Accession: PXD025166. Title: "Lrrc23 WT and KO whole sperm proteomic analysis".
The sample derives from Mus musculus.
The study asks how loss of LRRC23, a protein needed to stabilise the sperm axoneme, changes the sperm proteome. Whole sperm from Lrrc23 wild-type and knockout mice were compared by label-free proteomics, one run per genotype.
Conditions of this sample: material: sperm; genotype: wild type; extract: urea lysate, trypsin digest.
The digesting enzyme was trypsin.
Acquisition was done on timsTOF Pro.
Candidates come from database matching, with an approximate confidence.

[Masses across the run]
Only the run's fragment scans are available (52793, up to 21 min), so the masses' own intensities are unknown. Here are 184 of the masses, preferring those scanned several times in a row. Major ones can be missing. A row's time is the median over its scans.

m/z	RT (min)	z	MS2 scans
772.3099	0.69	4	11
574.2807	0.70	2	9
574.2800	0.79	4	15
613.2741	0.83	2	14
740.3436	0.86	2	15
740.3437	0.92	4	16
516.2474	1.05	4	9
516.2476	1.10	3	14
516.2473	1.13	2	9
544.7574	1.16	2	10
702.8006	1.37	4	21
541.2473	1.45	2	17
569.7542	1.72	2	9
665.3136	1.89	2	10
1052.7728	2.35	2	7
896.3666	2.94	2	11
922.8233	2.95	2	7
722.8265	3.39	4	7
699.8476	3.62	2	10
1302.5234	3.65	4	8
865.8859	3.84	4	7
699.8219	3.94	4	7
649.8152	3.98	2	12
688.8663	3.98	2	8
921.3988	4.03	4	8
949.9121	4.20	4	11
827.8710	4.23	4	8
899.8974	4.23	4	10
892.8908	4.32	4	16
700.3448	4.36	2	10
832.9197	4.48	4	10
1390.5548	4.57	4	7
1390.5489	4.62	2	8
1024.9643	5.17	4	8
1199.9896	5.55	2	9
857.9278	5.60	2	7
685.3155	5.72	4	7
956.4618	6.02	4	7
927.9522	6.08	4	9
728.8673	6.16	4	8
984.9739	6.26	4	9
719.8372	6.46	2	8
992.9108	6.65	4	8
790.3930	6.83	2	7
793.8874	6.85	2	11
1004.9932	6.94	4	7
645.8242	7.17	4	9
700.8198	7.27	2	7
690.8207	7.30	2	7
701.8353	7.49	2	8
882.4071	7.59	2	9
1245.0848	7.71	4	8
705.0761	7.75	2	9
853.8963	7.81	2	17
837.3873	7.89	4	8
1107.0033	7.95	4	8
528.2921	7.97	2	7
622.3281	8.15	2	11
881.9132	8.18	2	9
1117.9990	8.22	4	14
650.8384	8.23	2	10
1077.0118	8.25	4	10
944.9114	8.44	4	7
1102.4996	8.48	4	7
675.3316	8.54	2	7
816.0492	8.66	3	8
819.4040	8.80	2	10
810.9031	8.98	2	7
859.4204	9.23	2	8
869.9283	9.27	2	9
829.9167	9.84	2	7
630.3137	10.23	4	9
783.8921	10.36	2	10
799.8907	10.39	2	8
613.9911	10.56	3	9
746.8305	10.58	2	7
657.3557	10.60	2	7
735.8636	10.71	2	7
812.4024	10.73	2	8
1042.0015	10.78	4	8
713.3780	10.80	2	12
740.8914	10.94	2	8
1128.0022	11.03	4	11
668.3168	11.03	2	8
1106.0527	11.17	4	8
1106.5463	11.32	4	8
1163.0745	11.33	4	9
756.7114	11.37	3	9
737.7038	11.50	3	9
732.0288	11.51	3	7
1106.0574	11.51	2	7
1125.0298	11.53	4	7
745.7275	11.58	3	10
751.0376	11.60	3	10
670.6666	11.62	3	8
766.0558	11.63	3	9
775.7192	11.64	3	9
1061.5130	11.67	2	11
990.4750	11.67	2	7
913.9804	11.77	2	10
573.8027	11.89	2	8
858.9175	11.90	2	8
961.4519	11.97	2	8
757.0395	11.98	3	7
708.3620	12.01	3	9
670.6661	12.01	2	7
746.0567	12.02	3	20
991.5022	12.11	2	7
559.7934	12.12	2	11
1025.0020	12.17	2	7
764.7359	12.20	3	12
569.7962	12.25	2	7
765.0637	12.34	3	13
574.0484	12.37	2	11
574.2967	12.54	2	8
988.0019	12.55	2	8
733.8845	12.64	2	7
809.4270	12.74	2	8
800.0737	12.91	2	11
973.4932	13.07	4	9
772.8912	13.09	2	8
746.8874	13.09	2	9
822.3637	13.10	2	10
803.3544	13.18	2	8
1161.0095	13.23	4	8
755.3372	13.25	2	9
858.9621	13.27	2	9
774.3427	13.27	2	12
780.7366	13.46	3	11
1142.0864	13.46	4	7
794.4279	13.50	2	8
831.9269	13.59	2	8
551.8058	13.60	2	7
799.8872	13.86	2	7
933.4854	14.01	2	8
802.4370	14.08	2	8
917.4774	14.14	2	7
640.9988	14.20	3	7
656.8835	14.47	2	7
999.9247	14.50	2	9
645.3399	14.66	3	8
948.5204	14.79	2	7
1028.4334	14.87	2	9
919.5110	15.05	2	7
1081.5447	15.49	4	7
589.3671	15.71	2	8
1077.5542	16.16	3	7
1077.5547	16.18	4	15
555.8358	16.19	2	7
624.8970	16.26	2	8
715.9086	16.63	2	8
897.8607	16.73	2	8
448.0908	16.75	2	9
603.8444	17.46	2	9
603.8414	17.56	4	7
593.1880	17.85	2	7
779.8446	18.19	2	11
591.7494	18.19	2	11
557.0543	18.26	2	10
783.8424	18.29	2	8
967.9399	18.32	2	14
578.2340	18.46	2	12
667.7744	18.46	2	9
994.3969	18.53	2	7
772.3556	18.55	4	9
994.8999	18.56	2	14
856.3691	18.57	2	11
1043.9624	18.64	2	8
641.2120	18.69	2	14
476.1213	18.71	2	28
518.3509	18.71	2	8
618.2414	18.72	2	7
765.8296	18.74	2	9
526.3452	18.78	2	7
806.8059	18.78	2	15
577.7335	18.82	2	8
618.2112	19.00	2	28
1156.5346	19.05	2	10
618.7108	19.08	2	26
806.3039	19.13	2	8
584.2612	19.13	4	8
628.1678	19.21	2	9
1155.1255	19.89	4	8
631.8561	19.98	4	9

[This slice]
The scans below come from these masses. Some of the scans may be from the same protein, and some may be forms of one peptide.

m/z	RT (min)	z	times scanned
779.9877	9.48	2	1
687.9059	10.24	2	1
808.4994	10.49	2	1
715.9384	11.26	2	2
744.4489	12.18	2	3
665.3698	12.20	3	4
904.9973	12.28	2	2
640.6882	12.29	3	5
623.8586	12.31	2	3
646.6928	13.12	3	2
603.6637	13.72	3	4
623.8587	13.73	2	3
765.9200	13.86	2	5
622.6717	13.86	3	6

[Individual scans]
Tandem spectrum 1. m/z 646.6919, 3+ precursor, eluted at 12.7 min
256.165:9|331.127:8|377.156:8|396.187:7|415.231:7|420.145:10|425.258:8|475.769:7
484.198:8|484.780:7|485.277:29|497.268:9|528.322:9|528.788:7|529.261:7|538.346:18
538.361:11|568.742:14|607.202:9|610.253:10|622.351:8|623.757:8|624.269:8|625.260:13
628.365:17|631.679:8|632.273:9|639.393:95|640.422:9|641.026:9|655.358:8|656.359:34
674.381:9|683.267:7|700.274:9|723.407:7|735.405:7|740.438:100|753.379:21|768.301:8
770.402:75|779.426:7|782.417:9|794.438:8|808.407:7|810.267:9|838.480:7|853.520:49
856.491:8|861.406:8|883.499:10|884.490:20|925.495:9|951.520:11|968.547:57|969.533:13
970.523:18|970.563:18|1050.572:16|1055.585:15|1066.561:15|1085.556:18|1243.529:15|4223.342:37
Peptide: KVEGLENLSN[+0.9840]LTTLHLR, confident, 99%
From: Leucine-rich repeat-containing protein 23 (Lrrc23, O35125)
Identified fragments:
- y3, 425.258
- y4, 538.346
- y5, 639.393
- y6, 740.438
- y7, 853.520
- y8, 968.547
- y8 2+, 484.780
- y9, 1055.585
- b6, 656.359
- b7, 770.402
- b8, 883.499
- b9, 970.523
- b10, 1085.556
- y6-NH3, 723.407
- y8-NH3, 951.520
- y8-H2O 2+, 475.769
- y14-H2O 2+, 782.417
- b7-NH3, 753.379
- a6, 628.365
- prec-NH3 3+, 641.026
- prec 2+, 969.533

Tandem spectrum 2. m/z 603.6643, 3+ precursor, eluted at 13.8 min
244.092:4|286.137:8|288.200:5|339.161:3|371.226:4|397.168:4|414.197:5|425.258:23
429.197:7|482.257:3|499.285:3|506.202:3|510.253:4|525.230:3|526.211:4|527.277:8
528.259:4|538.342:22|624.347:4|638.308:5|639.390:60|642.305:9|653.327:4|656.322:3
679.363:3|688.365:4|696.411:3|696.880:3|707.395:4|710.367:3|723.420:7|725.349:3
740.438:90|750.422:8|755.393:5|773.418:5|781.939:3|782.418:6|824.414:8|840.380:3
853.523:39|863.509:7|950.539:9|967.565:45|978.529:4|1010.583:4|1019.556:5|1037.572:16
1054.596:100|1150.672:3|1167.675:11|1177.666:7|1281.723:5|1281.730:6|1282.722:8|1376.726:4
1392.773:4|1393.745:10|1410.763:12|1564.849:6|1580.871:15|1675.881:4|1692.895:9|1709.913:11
Relative to scan 1, the neutral mass is about 129.08 Da lighter. Recurring here: scan 1's y3, y4, y5, y6 and y7.
Peptide: VEGLENLSNLTTLHLR, confident, 99%
From: Leucine-rich repeat-containing protein 23 (Lrrc23, O35125)
Identified fragments:
- y2, 288.200
- y3, 425.258
- y4, 538.342
- y5, 639.390
- y6, 740.438
- y7, 853.523
- y8, 967.565
- y9, 1054.596
- y10, 1167.675
- y11, 1281.730
- y12, 1410.763
- y14, 1580.871
- y15, 1709.913
- b3, 286.137
- b5, 528.259
- b6, 642.305
- b7, 755.393
- y6-NH3, 723.420
- y8-NH3, 950.539
- y9-NH3, 1037.572
- y12-H2O, 1392.773
- y12-NH3, 1393.745
- y12-H2O 2+, 696.880
- y14-H2O 2+, 781.939
- y14-NH3 2+, 782.418
- y15-NH3, 1692.895
- b5-H2O, 510.253
- b8-H2O, 824.414
- int. EN, 244.092
- int. GLEN, 414.197
- int. EGLE, 429.197

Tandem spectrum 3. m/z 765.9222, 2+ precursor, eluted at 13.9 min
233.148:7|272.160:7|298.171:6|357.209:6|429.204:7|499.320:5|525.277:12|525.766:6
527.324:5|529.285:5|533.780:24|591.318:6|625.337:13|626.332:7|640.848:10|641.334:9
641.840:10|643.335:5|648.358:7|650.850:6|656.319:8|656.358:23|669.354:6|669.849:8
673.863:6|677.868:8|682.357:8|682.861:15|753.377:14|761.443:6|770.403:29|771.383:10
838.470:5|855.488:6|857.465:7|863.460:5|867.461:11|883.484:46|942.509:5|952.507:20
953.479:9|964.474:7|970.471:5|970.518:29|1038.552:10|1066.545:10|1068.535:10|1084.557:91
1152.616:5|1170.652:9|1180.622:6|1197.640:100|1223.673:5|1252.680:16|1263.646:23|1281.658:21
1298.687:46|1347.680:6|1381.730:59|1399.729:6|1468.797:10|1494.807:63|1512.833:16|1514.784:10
Against scan 1, the neutral mass is about 407.22 Da lighter. Recurring here: that scan's b6, b7, b8 and b9. Shifted by that mass: that scan's y9 to 648.358 (y6 here).
Peptide: KVEGLENLSNLTTL, confident, 99%
From: Leucine-rich repeat-containing protein 23 (Lrrc23, O35125)
Identified fragments:
- y2, 233.148
- y6, 648.358
- y7, 761.443
- b3, 357.209
- b5, 527.324
- b6, 656.358
- b7, 770.403
- b8, 883.484
- b9, 970.518
- b10, 1084.557
- b11, 1197.640
- b12, 1298.687
- b13, 1399.729
- y8-H2O, 857.465
- b7-NH3, 753.377
- b9-H2O, 952.507
- b9-NH3, 953.479
- b10-H2O, 1066.545
- b10-H2O 2+, 533.780
- b11-NH3, 1180.622
- b12-NH3, 1281.658
- b12-H2O 2+, 640.848
- b12-NH3 2+, 641.334
- b13-H2O, 1381.730
- a5, 499.320
- a8, 855.488
- int. NLSN, 429.204
- b12-NH3 2+ iso1, 641.840

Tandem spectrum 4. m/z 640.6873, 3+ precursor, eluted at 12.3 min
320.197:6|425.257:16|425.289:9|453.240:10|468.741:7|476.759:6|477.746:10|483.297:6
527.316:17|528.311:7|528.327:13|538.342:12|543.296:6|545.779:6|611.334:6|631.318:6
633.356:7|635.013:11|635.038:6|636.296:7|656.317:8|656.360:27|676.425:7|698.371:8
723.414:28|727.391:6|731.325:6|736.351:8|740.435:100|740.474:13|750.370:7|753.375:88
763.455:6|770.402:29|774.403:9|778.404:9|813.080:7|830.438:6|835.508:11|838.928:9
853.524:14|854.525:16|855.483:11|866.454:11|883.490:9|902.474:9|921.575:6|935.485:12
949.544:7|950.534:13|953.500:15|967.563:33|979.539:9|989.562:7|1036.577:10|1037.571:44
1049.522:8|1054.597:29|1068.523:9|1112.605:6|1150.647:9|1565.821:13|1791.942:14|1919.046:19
Relative to scan 1, the neutral mass is about 18.01 Da lighter. Recurring here: that scan's b6, y3, y4, y6 and y7.
Peptide: KVEGLEN[-17.0265]LSNLTTLHLR, likely, 65%; else other, unlikely, 35%
From: Leucine-rich repeat-containing protein 23 (Lrrc23, O35125), if the peptide is right
Identified fragments:
- y3, 425.257
- y4, 538.342
- y5 2+, 320.197
- y6, 740.435
- y7, 853.524
- y8, 967.563
- y9, 1054.597
- y16, 1791.942
- b5, 527.316
- b6, 656.360
- b7, 753.375
- b8, 866.454
- b9, 953.500
- y6-NH3, 723.414
- y7-H2O, 835.508
- y8-H2O, 949.544
- y8-NH3, 950.534
- y9-H2O, 1036.577
- y9-NH3, 1037.571
- y10-NH3, 1150.647
- b7-NH3, 736.351
- b9-H2O, 935.485
- b9-NH3 2+, 468.741
- b10-H2O, 1049.522
- prec-NH3 3+, 635.013
- int. TTLH, 453.240

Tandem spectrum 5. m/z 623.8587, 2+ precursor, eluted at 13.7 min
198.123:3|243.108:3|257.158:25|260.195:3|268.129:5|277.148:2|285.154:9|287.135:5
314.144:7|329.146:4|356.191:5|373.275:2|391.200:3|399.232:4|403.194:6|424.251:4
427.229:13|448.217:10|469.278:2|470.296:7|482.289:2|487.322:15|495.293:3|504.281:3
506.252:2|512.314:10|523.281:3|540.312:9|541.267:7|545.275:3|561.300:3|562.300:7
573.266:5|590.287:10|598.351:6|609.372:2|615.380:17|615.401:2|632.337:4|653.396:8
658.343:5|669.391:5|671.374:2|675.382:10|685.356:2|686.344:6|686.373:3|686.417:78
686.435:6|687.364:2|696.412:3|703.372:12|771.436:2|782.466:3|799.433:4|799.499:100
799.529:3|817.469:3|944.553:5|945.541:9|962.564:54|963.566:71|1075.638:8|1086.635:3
Peptide: [+57.0215]-NLYLAQNLLK, probable, 85%; else other, unlikely, 15%
From: Leucine-rich repeat-containing protein 23 (Lrrc23, O35125)
Identified fragments:
- y2, 260.195
- y3, 373.275
- y4, 487.322
- y5, 615.380
- y6, 686.417
- y7, 799.499
- y8, 962.564
- y9, 1075.638
- b2, 285.154
- b3, 448.217
- b4, 561.300
- b5, 632.337
- y4-NH3, 470.296
- y5-NH3, 598.351
- y6-NH3, 669.391
- y7-NH3, 782.466
- y8-NH3, 945.541
- b2-NH3, 268.129
- a2, 257.158
- int. QN, 243.108
- int. AQN, 314.144
- int. QNL, 356.191
- int. LAQN, 427.229

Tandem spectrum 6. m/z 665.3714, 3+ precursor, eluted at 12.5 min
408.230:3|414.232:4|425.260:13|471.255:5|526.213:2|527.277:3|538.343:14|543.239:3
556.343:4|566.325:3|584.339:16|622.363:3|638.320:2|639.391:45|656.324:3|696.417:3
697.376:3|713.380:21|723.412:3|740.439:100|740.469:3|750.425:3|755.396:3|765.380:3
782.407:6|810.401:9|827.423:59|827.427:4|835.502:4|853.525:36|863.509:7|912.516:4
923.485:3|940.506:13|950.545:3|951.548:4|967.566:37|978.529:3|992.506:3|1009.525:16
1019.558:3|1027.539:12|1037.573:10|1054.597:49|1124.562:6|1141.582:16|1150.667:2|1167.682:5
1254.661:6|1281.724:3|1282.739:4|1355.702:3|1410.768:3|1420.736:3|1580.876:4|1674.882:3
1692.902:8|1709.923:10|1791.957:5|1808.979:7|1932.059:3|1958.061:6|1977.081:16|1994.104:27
Compared with scan 1, this peptide measures about 56.04 Da heavier. Shared peaks include scan 1's y3, y4, y5, y6 and y7. Shifted by that mass: scan 1's b10 to 1141.582.
Peptide: [+57.0215]-KVEGLENLSNLTTLHLR, probable, 85%; else other, unlikely, 15%
From: Leucine-rich repeat-containing protein 23 (Lrrc23, O35125)
Identified fragments:
- y3, 425.260
- y4, 538.343
- y5, 639.391
- y6, 740.439
- y7, 853.525
- y8, 967.566
- y9, 1054.597
- y10, 1167.682
- y11, 1281.724
- y12, 1410.768
- y14, 1580.876
- y15, 1709.923
- y16, 1808.979
- b3, 414.232
- b4, 471.255
- b5, 584.339
- b6, 713.380
- b7, 827.427
- b8, 940.506
- b9, 1027.539
- b10, 1141.582
- b11, 1254.661
- b12, 1355.702
- y3-NH3, 408.230
- y5-NH3, 622.363
- y6-NH3, 723.412
- y8-NH3, 950.545
- y9-NH3, 1037.573
- y12-NH3 2+, 697.376
- y16-NH3, 1791.957
- b5-H2O, 566.325
- b7-NH3, 810.401
- b8-NH3, 923.485
- b9-H2O, 1009.525
- b10-NH3, 1124.562
- a5, 556.343
- a8, 912.516
- prec, 1994.104

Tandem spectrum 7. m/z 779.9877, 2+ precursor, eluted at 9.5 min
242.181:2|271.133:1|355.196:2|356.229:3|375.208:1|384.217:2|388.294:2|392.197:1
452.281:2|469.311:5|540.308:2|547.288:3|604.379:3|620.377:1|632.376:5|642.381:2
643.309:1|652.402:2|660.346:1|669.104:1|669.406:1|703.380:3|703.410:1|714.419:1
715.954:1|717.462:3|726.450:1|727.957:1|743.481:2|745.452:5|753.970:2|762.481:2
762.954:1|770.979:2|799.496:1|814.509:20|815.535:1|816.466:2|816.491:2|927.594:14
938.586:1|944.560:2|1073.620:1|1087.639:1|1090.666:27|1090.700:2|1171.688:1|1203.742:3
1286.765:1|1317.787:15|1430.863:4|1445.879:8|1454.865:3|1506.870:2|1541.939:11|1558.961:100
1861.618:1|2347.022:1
Peptide: LKNLYLAQNLLKK, confident, 99%
From: Leucine-rich repeat-containing protein 23 (Lrrc23, O35125)
Identified fragments:
- y3, 388.294
- y6, 743.481
- y7, 814.509
- y8, 927.594
- y9, 1090.666
- y10, 1203.742
- y11, 1317.787
- y12, 1445.879
- b3, 356.229
- b4, 469.311
- b5, 632.376
- b6, 745.452
- b7, 816.491
- b8, 944.560
- b10, 1171.688
- y6-NH3, 726.450
- y9-NH3, 1073.620
- b4-NH3, 452.281
- a5, 604.379
- a6, 717.462
- prec-H2O 2+, 770.979
- prec, 1558.961

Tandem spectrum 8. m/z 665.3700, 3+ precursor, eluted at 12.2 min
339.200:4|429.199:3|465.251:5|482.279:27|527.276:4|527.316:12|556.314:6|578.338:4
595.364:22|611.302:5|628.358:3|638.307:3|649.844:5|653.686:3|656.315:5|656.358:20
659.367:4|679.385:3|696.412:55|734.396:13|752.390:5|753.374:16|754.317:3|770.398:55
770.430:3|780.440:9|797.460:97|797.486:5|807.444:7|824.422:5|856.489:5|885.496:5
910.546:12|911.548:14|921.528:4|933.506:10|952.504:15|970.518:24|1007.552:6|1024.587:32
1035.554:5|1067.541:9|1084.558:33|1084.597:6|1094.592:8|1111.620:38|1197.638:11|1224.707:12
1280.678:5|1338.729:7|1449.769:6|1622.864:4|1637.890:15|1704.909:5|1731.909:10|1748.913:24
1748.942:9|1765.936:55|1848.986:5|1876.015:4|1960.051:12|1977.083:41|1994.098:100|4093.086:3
Against scan 1, this peptide measures about 56.03 Da heavier. Shared peaks include that scan's b6, b7 and b9. Shifted by that mass: that scan's y8 to 1024.587, y9 to 1111.620.
Peptide: KVEGLENLSNLTTLH[+57.0215]LR, likely, 70%; else other, unlikely, 30%
From: Leucine-rich repeat-containing protein 23 (Lrrc23, O35125), if the peptide is right
Identified fragments:
- y3, 482.279
- y4, 595.364
- y5, 696.412
- y6, 797.460
- y7, 910.546
- y8, 1024.587
- y9, 1111.620
- y9 2+, 556.314
- y10, 1224.707
- y11, 1338.729
- y12 2+, 734.396
- y14, 1637.890
- y16 2+, 933.506
- b5, 527.316
- b6, 656.358
- b7, 770.398
- b9, 970.518
- b10, 1084.558
- b11, 1197.638
- b12 2+, 649.844
- y3-NH3, 465.251
- y4-NH3, 578.338
- y5-NH3, 679.385
- y6-NH3, 780.440
- y8-NH3, 1007.552
- y9-NH3, 1094.592
- y12-H2O, 1449.769
- y15-H2O, 1748.942
- y16-NH3, 1848.986
- b3-H2O, 339.200
- b7-H2O, 752.390
- b7-NH3, 753.374
- b9-H2O, 952.504
- b10-NH3, 1067.541
- b12-H2O, 1280.678
- prec-H2O 3+, 659.367
- prec, 1994.098
- int. EGLE, 429.199
- y7 iso1, 911.548

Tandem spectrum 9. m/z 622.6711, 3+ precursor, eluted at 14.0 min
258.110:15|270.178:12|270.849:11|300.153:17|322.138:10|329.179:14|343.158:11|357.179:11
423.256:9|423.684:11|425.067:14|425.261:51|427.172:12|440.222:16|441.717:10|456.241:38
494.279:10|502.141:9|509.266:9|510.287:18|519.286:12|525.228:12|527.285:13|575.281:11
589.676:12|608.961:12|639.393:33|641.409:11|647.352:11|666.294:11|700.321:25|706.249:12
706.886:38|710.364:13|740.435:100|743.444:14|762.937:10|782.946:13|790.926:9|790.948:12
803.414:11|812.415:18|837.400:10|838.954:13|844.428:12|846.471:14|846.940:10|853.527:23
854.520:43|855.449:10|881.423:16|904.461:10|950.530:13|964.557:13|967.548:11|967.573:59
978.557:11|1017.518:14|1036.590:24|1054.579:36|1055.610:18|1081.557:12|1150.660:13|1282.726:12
Against scan 2, the neutral mass is about 57.02 Da heavier. Recurring here: that scan's y3, y5, y6, y7, y8 and y9. Shifted by that mass: scan 2's b3 to 343.158, b7 to 812.415.
Peptide: [+57.0215]-VEGLENLSNLTTLHLR, probable, 90%
From: Leucine-rich repeat-containing protein 23 (Lrrc23, O35125)
Identified fragments:
- y3, 425.261
- y5, 639.393
- y6, 740.435
- y7, 853.527
- y8, 967.573
- y9, 1054.579
- y14 2+, 790.948
- y15 2+, 855.449
- b3, 343.158
- b4, 456.241
- b7, 812.415
- y8-NH3, 950.530
- y9-H2O, 1036.590
- y9-NH3 2+, 519.286
- y10-NH3, 1150.660
- y15-H2O 2+, 846.471
- y15-NH3 2+, 846.940
- b8-H2O, 881.423
- int. EGL, 300.153
- int. NLT, 329.179
- int. LEN, 357.179

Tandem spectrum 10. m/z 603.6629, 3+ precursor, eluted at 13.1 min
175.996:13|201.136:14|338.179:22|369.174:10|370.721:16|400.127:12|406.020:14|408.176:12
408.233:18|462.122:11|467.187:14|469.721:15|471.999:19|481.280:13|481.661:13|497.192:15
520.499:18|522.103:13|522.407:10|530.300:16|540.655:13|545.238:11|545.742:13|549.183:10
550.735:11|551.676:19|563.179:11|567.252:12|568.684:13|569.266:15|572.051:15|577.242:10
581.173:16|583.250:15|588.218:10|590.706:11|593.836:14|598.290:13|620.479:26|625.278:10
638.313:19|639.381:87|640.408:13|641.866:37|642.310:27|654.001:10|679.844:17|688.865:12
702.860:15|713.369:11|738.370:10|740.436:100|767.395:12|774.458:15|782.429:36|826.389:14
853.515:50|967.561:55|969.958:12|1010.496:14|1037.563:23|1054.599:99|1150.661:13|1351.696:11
The same precursor as scan 2. The peaks in common include scan 2's b6, y5, y6, y7, y8 and y9.
Peptide: VEGLENLSNLTTLHLR, probable, 90%
From: Leucine-rich repeat-containing protein 23 (Lrrc23, O35125)
Identified fragments:
- y5, 639.381
- y6, 740.436
- y6 2+, 370.721
- y7, 853.515
- y8, 967.561
- y9, 1054.599
- b6, 642.310
- y3-NH3, 408.233
- y9-NH3, 1037.563
- y10-NH3, 1150.661
- y14-NH3 2+, 782.429
- b6-NH3, 625.278
- b7-NH3, 738.370

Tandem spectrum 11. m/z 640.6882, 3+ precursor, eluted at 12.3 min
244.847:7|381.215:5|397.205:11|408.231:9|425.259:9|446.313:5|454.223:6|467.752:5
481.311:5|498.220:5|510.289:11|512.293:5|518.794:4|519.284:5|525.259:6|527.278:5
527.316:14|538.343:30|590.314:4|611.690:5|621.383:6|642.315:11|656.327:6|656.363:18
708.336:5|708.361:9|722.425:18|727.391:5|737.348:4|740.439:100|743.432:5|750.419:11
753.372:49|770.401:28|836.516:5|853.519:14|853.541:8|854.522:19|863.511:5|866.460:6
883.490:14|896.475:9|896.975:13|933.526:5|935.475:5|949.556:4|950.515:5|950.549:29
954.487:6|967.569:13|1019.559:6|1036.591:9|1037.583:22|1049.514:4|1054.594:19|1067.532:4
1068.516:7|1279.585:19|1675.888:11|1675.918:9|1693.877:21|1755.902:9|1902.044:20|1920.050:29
Peptide: KVEGLENLSN[-17.0265]LTTLHLR, possible, 40%; else KVEGLEN[-17.0265]LSNLTTLHLR, unlikely, 15%; else other, possible, 45%
The fragments leave the site open.
From: Leucine-rich repeat-containing protein 23 (Lrrc23, O35125), if the peptide is right
Identified fragments, assuming the first:
- y3, 425.259
- y4, 538.343
- y6, 740.439
- y7, 853.519
- y8, 950.549
- y9, 1037.583
- y9 2+, 519.284
- y16 2+, 896.475
- b5, 527.316
- b6, 656.363
- b7, 770.401
- b8, 883.490
- b10, 1067.532
- y3-NH3, 408.231
- y5-H2O, 621.383
- y6-H2O, 722.425
- y8-NH3, 933.526
- y9-H2O, 1019.559
- y15-NH3, 1675.888
- b4-NH3, 397.205
- b5-NH3, 510.289
- b7-NH3, 753.372
- b8-NH3, 866.460
- b10-H2O, 1049.514
- b10-H2O 2+, 525.259
- prec, 1920.050
- y16 2+ iso1, 896.975

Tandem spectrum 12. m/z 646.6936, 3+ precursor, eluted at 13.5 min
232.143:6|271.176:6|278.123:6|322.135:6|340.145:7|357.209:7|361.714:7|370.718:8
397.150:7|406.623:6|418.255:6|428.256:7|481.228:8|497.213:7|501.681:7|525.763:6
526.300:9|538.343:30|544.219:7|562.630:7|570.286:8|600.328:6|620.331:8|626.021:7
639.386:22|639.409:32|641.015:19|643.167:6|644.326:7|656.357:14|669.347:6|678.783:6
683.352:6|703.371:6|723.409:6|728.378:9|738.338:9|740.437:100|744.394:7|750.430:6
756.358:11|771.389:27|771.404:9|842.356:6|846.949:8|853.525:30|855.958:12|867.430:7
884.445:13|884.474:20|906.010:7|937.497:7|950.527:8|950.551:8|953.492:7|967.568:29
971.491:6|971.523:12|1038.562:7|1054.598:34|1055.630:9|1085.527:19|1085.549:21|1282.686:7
Same precursor as scan 1. A modification may sit on another residue here, which would move the fragments between the two sites. The peaks in common include that scan's b6, b10, y4, y5, y6 and y7.
Peptide: KVEGLEN[+0.9840]LSNLTTLHLR, confident, 98%
From: Leucine-rich repeat-containing protein 23 (Lrrc23, O35125)
Identified fragments:
- y4, 538.343
- y5, 639.386
- y6, 740.437
- y6 2+, 370.718
- y7, 853.525
- y8, 967.568
- y9, 1054.598
- y11, 1282.686
- y15 2+, 855.958
- b3, 357.209
- b6, 656.357
- b7, 771.389
- b8, 884.474
- b9, 971.491
- b10, 1085.549
- y2-NH3, 271.176
- y6-NH3, 723.409
- y6-H2O 2+, 361.714
- y7-H2O 2+, 418.255
- y8-NH3, 950.551
- y15-H2O 2+, 846.949
- b8-NH3, 867.430
- b9-H2O, 953.492
- prec-NH3 3+, 641.015

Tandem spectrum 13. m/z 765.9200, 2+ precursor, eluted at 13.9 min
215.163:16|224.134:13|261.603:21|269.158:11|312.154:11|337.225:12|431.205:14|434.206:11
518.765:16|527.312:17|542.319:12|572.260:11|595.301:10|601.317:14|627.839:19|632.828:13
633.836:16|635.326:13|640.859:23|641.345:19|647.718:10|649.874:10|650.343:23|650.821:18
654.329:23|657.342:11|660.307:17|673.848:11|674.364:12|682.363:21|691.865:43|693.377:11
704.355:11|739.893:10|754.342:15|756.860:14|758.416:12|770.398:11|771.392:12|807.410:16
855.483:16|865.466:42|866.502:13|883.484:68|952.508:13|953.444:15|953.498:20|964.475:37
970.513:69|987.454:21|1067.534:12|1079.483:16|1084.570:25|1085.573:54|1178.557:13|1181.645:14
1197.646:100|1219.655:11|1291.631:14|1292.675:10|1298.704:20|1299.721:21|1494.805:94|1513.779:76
The same precursor as scan 3 and at about the same time. Recurring here: that scan's b5, b7, b8, b9, b10, b11 and b12.
Peptide: KVEGLENLSNLTTL, confident, 99%
From: Leucine-rich repeat-containing protein 23 (Lrrc23, O35125)
Identified fragments:
- b5, 527.312
- b7, 770.398
- b8, 883.484
- b9, 970.513
- b10, 1084.570
- b11, 1197.646
- b12, 1298.704
- b8-H2O, 865.466
- b9-H2O, 952.508
- b9-NH3, 953.498
- b10-NH3, 1067.534
- b12-NH3 2+, 641.345
- b13-NH3 2+, 691.865
- a8, 855.483

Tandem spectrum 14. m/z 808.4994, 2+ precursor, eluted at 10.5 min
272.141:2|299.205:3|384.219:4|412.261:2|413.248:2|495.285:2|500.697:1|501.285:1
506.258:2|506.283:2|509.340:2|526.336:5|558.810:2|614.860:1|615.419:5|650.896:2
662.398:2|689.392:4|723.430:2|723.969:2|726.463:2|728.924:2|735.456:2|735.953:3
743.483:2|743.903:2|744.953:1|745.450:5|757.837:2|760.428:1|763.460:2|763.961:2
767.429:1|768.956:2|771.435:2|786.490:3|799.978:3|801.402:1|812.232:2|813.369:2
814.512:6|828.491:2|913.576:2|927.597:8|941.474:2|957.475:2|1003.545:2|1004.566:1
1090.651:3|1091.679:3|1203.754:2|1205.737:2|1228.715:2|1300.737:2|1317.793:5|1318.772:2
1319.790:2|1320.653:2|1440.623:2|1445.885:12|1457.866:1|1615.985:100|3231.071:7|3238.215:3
Relative to scan 7, this peptide measures about 57.02 Da heavier. Recurring here: that scan's y6, y7, y8, y9, y10, y11 and y12. Moved by the same mass: scan 7's b3 to 413.248, b4 to 526.336, b5 to 689.392, b10 to 1228.715.
Peptide: [+57.0215]-LKNLYLAQNLLKK, probable, 85%; else other, unlikely, 15%
From: Leucine-rich repeat-containing protein 23 (Lrrc23, O35125)
Identified fragments:
- y5, 615.419
- y6, 743.483
- y7, 814.512
- y8, 927.597
- y9, 1090.651
- y10, 1203.754
- y11, 1317.793
- y12, 1445.885
- b2, 299.205
- b3, 413.248
- b4, 526.336
- b5, 689.392
- b8 2+, 501.285
- b10, 1228.715
- b10 2+, 614.860
- b12 2+, 735.456
- y6-NH3, 726.463
- y11-NH3, 1300.737
- y11-NH3 2+, 650.896
- b11-H2O 2+, 662.398
- prec-NH3 2+, 799.978
- prec, 1615.985
- b12 2+ iso1, 735.953

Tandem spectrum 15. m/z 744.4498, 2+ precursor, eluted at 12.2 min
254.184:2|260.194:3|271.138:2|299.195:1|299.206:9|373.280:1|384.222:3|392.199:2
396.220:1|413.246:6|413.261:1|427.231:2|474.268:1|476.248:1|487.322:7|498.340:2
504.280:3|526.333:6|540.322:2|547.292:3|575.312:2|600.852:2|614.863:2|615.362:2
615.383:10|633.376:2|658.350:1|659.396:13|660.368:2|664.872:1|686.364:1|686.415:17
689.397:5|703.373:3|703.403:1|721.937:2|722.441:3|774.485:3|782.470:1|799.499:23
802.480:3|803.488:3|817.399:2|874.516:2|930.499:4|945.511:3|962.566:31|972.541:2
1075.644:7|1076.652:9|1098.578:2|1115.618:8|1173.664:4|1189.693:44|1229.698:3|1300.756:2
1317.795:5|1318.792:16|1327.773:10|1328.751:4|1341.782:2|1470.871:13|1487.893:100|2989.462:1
Against scan 14, the neutral mass is about 128.10 Da lighter. Shared peaks include scan 14's b2, b3, b4, b5 and b10 2+. Moved by the same mass: that scan's y5 to 487.322 (y4 here), y6 to 615.383 (y5 here), y7 to 686.415 (y6 here), y8 to 799.499 (y7 here), y9 to 962.566 (y8 here).
Peptide: [+57.0215]-LKNLYLAQNLLK, probable, 85%; else other, unlikely, 15%
From: Leucine-rich repeat-containing protein 23 (Lrrc23, O35125)
Identified fragments:
- y2, 260.194
- y3, 373.280
- y4, 487.322
- y5, 615.383
- y6, 686.415
- y7, 799.499
- y8, 962.566
- y9, 1075.644
- y10, 1189.693
- y11, 1317.795
- y11 2+, 659.396
- b2, 299.206
- b3, 413.246
- b4, 526.333
- b5, 689.397
- b6, 802.480
- b9, 1115.618
- b10 2+, 614.863
- b11, 1341.782
- y7-NH3, 782.470
- y11-NH3, 1300.756
- b3-NH3, 396.220
- b9-NH3, 1098.578
- a4, 498.340
- a6, 774.485
- prec, 1487.893
- int. LAQN, 427.231
- int. YLAQ, 476.248
- int. NLYL, 504.280
- b10 2+ iso1, 615.362
- y9 iso1, 1076.652

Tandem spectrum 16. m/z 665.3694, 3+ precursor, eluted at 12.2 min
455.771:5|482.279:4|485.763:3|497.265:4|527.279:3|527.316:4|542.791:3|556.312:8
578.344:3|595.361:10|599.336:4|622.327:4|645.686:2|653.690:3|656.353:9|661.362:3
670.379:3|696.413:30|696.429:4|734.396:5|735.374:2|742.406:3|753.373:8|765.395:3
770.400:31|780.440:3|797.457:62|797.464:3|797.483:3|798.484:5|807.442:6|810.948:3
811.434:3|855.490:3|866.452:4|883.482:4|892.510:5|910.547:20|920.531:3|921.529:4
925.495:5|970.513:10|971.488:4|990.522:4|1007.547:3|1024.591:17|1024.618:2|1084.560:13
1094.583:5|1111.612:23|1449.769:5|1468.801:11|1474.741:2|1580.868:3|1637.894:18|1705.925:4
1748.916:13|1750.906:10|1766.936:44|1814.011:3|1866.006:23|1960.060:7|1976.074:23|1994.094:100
Against scan 1, the neutral mass is about 56.03 Da heavier. Recurring here: scan 1's b6, b7, b8 and b9. Moved by the same mass: scan 1's y8 to 1024.591, y9 to 1111.612.
Peptide: KVEGLENLSNLTTLH[+57.0215]LR, likely, 70%; else other, unlikely, 30%
From: Leucine-rich repeat-containing protein 23 (Lrrc23, O35125), if the peptide is right
Identified fragments:
- y3, 482.279
- y4, 595.361
- y5, 696.413
- y6, 797.464
- y7, 910.547
- y7 2+, 455.771
- y8, 1024.591
- y9, 1111.612
- y9 2+, 556.312
- y12 2+, 734.396
- y13, 1580.868
- y14, 1637.894
- y15, 1766.936
- y16, 1866.006
- b5, 527.316
- b6, 656.353
- b7, 770.400
- b8, 883.482
- b9, 970.513
- b9 2+, 485.763
- b10, 1084.560
- b10 2+, 542.791
- b11 2+, 599.336
- y4-NH3, 578.344
- y6-NH3, 780.440
- y8-NH3, 1007.547
- y9-NH3, 1094.583
- y11-NH3 2+, 661.362
- y12-H2O, 1449.769
- y14-NH3 2+, 810.948
- y15-H2O, 1748.916
- b7-NH3, 753.373
- b8-NH3, 866.452
- a7, 742.406
- a8, 855.490
- prec, 1994.094

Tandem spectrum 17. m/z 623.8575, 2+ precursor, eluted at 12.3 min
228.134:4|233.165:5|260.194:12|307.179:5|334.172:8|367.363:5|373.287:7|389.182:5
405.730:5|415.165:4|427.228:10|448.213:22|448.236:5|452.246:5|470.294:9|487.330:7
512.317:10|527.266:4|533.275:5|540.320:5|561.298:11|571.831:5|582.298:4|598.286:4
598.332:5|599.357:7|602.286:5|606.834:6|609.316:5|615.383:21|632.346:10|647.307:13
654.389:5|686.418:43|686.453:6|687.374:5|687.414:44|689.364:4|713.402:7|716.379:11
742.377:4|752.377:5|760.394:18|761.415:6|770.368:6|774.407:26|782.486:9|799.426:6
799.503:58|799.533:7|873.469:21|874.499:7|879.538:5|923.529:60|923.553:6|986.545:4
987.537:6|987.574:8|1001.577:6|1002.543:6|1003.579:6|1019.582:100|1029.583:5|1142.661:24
Peptide: none found

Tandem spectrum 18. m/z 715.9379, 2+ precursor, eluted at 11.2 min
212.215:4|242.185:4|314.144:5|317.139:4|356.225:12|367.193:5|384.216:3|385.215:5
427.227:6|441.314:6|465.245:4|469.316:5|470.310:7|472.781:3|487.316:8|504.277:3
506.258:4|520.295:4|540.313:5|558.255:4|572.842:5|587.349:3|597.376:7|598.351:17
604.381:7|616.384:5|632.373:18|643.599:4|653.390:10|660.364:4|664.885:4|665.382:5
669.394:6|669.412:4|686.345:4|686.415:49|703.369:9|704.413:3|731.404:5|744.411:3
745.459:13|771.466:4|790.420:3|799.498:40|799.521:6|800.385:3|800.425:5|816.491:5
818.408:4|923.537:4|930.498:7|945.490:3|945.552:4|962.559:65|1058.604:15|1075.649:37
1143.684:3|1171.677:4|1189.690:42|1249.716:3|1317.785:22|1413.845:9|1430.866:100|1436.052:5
Compared with scan 15, this peptide measures about 57.02 Da lighter. Recurring here: that scan's y4, y6, y7, y8, y9, y10 and y11. Moved by the same mass: that scan's b2 to 242.185, b3 to 356.225, b4 to 469.316, b5 to 632.373, b6 to 745.459.
Peptide: LKNLYLAQNLLK, confident, 99%
From: Leucine-rich repeat-containing protein 23 (Lrrc23, O35125)
Identified fragments:
- y4, 487.316
- y6, 686.415
- y7, 799.498
- y8, 962.559
- y9, 1075.649
- y10, 1189.690
- y11, 1317.785
- b2, 242.185
- b3, 356.225
- b4, 469.316
- b5, 632.373
- b6, 745.459
- b7, 816.491
- b8 2+, 472.781
- b9, 1058.604
- b10, 1171.677
- y5-NH3, 598.351
- y6-NH3, 669.394
- a4, 441.314
- a5, 604.381
- a10, 1143.684
- prec, 1430.866
- int. AQN, 314.144
- int. LAQN, 427.227
- int. NLYL, 504.277

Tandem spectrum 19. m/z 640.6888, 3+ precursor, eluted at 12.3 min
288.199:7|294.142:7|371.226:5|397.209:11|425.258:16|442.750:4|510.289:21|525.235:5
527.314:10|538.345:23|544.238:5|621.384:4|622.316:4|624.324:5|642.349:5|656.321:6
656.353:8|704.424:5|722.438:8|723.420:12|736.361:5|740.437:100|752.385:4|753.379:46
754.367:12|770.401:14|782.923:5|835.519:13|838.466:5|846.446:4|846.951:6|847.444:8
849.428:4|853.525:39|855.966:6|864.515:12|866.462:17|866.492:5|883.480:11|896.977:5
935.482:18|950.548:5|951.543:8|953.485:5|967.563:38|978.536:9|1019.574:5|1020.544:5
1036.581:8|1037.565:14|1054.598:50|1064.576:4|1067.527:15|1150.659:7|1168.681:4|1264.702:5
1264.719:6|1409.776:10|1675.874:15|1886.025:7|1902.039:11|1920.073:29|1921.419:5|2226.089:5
Peptide: KVEGLEN[-17.0265]LSNLTTLHLR, possible, 45%; else other, possible, 55%
From: Leucine-rich repeat-containing protein 23 (Lrrc23, O35125), if the peptide is right
Identified fragments:
- y2, 288.199
- y3, 425.258
- y4, 538.345
- y6, 740.437
- y7, 853.525
- y8, 967.563
- y9, 1054.598
- y11, 1264.702
- y15 2+, 846.951
- b5, 527.314
- b6, 656.353
- b7, 753.379
- b8, 866.462
- b9, 953.485
- b10, 1067.527
- y5-H2O, 621.384
- y6-H2O, 722.438
- y6-NH3, 723.420
- y7-H2O, 835.519
- y8-NH3, 950.548
- y9-H2O, 1036.581
- y9-NH3, 1037.565
- y10-NH3, 1150.659
- y15-NH3, 1675.874
- b4-NH3, 397.209
- b5-NH3, 510.289
- b7-NH3, 736.361
- b8-NH3, 849.428
- b9-H2O, 935.482
- a8, 838.466

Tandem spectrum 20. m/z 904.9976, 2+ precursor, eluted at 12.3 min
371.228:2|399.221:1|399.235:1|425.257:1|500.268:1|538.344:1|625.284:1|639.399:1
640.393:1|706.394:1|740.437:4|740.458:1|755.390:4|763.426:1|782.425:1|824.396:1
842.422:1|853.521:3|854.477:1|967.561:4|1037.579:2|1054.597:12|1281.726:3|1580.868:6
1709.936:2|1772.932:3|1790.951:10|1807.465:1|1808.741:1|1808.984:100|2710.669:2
Same neutral mass as scan 2, in a different charge state. The peaks in common include that scan's y3, y4, y6, y7, y8, y9, y11 and y14.
Peptide: VEGLENLSNLTTLHLR, confident, 99%
From: Leucine-rich repeat-containing protein 23 (Lrrc23, O35125)
Identified fragments:
- y3, 425.257
- y4, 538.344
- y6, 740.437
- y7, 853.521
- y8, 967.561
- y9, 1054.597
- y11, 1281.726
- y14, 1580.868
- b4, 399.221
- b7, 755.390
- b8, 842.422
- y9-NH3, 1037.579
- y14-NH3 2+, 782.425
- b6-NH3, 625.284
- a4, 371.228
- prec, 1808.984

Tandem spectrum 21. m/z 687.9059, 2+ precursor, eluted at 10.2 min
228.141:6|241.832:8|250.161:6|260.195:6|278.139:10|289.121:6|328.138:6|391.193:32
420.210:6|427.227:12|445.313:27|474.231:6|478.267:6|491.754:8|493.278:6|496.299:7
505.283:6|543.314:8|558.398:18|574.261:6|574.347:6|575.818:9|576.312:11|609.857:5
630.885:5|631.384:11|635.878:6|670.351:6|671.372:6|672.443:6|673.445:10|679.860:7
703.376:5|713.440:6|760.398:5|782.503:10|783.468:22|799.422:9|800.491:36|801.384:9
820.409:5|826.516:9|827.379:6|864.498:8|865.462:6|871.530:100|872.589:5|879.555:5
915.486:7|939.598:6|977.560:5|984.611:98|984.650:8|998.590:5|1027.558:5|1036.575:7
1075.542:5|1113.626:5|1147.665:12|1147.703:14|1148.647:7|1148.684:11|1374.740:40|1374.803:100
Peptide: NLYLAQNLLK[+57.0215]K, likely, 65%; else NLYLAQNLLKK[+57.0215], unlikely, 5%; else other, unlikely, 30%
The fragments leave the site open.
From: Leucine-rich repeat-containing protein 23 (Lrrc23, O35125), if the peptide is right
Identified fragments, assuming the first:
- y3, 445.313
- y4, 558.398
- y5, 672.443
- y6, 800.491
- y7, 871.530
- y8, 984.611
- y9, 1147.665
- y9 2+, 574.347
- y10 2+, 630.885
- b3, 391.193
- b6, 703.376
- y6-NH3, 783.468
- b7-H2O, 799.422
- prec, 1374.803
- int. LAQN, 427.227

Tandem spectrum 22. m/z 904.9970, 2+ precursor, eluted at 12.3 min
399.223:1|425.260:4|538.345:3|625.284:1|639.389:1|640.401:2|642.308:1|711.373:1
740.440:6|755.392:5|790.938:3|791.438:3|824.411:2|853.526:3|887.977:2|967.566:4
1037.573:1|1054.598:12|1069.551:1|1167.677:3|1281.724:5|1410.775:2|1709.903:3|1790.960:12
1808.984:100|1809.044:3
The same precursor as scan 20 and at about the same time. Shared peaks include scan 20's b7, y3, y4, y6, y7, y8, y9 and y11.
Peptide: VEGLENLSNLTTLHLR, confident, 99%
From: Leucine-rich repeat-containing protein 23 (Lrrc23, O35125)
Identified fragments:
- y3, 425.260
- y4, 538.345
- y5, 639.389
- y6, 740.440
- y7, 853.526
- y8, 967.566
- y9, 1054.598
- y10, 1167.677
- y11, 1281.724
- y12, 1410.775
- y14 2+, 790.938
- y15, 1709.903
- b4, 399.223
- b6, 642.308
- b7, 755.392
- b10, 1069.551
- y9-NH3, 1037.573
- b6-NH3, 625.284
- b8-H2O, 824.411
- prec, 1808.984
- y14 2+ iso1, 791.438

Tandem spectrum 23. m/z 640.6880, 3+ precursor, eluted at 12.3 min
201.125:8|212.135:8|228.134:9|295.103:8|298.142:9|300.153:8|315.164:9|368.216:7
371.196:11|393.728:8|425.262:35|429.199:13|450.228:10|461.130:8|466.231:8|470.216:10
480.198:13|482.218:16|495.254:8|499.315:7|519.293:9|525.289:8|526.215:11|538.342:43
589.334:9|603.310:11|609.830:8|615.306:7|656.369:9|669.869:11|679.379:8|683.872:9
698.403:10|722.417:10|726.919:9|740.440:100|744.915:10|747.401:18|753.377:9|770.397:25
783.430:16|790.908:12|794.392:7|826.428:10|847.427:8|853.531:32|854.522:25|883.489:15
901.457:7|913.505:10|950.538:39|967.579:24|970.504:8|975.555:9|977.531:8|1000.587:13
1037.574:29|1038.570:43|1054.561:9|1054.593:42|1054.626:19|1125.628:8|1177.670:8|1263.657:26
Compared with scan 6, this peptide measures about 74.05 Da lighter. Shared peaks include scan 6's y3, y4, y6 and y7.
Peptide: KVEGLENLSN[-17.0265]LTTLHLR, likely, 75%; else other, unlikely, 25%
From: Leucine-rich repeat-containing protein 23 (Lrrc23, O35125), if the peptide is right
Identified fragments:
- y3, 425.262
- y4, 538.342
- y6, 740.440
- y7, 853.531
- y8, 950.538
- y9, 1037.574
- y9 2+, 519.293
- b6, 656.369
- b7, 770.397
- b8, 883.489
- b9, 970.504
- y6-H2O, 722.417
- y13-H2O 2+, 744.915
- b7-NH3, 753.377
- b12-H2O, 1263.657
- int. LS, 201.125
- int. NL, 228.134
- int. LSN[-17.0265], 298.142
- int. EGL, 300.153
- int. NLS, 315.164
- int. EGLE, 429.199

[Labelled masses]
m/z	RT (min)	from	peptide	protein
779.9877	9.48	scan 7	LKNLYLAQNLLKK	Lrrc23
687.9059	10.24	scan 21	NLYLAQNLLK[+57.0215]K (uncertain)	Lrrc23, if the peptide is right
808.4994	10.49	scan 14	[+57.0215]-LKNLYLAQNLLKK	Lrrc23
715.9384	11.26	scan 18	LKNLYLAQNLLK	Lrrc23
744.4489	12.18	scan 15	[+57.0215]-LKNLYLAQNLLK	Lrrc23
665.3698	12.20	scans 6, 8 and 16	[+57.0215]-KVEGLENLSNLTTLHLR	Lrrc23
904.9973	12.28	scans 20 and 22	VEGLENLSNLTTLHLR	Lrrc23
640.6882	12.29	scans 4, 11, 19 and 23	KVEGLENLSN[-17.0265]LTTLHLR (uncertain)	Lrrc23, if the peptide is right
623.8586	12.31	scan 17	unknown	-
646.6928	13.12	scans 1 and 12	KVEGLENLSN[+0.9840]LTTLHLR	Lrrc23
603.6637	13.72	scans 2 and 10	VEGLENLSNLTTLHLR	Lrrc23
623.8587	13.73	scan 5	[+57.0215]-NLYLAQNLLK	Lrrc23
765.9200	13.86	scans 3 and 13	KVEGLENLSNLTTL	Lrrc23
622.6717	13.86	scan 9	[+57.0215]-VEGLENLSNLTTLHLR	Lrrc23

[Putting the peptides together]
- Scans 1, 2, 3, 5, 6, 7, 9, 10, 12, 13, 14, 15, 18, 20 and 22: 6 peptides of Leucine-rich repeat-containing protein 23 (Lrrc23, O35125). These scans cover residues 199-227 of its 340 residues. Scans 4, 8, 11, 16, 19, 21 and 23 may belong here too.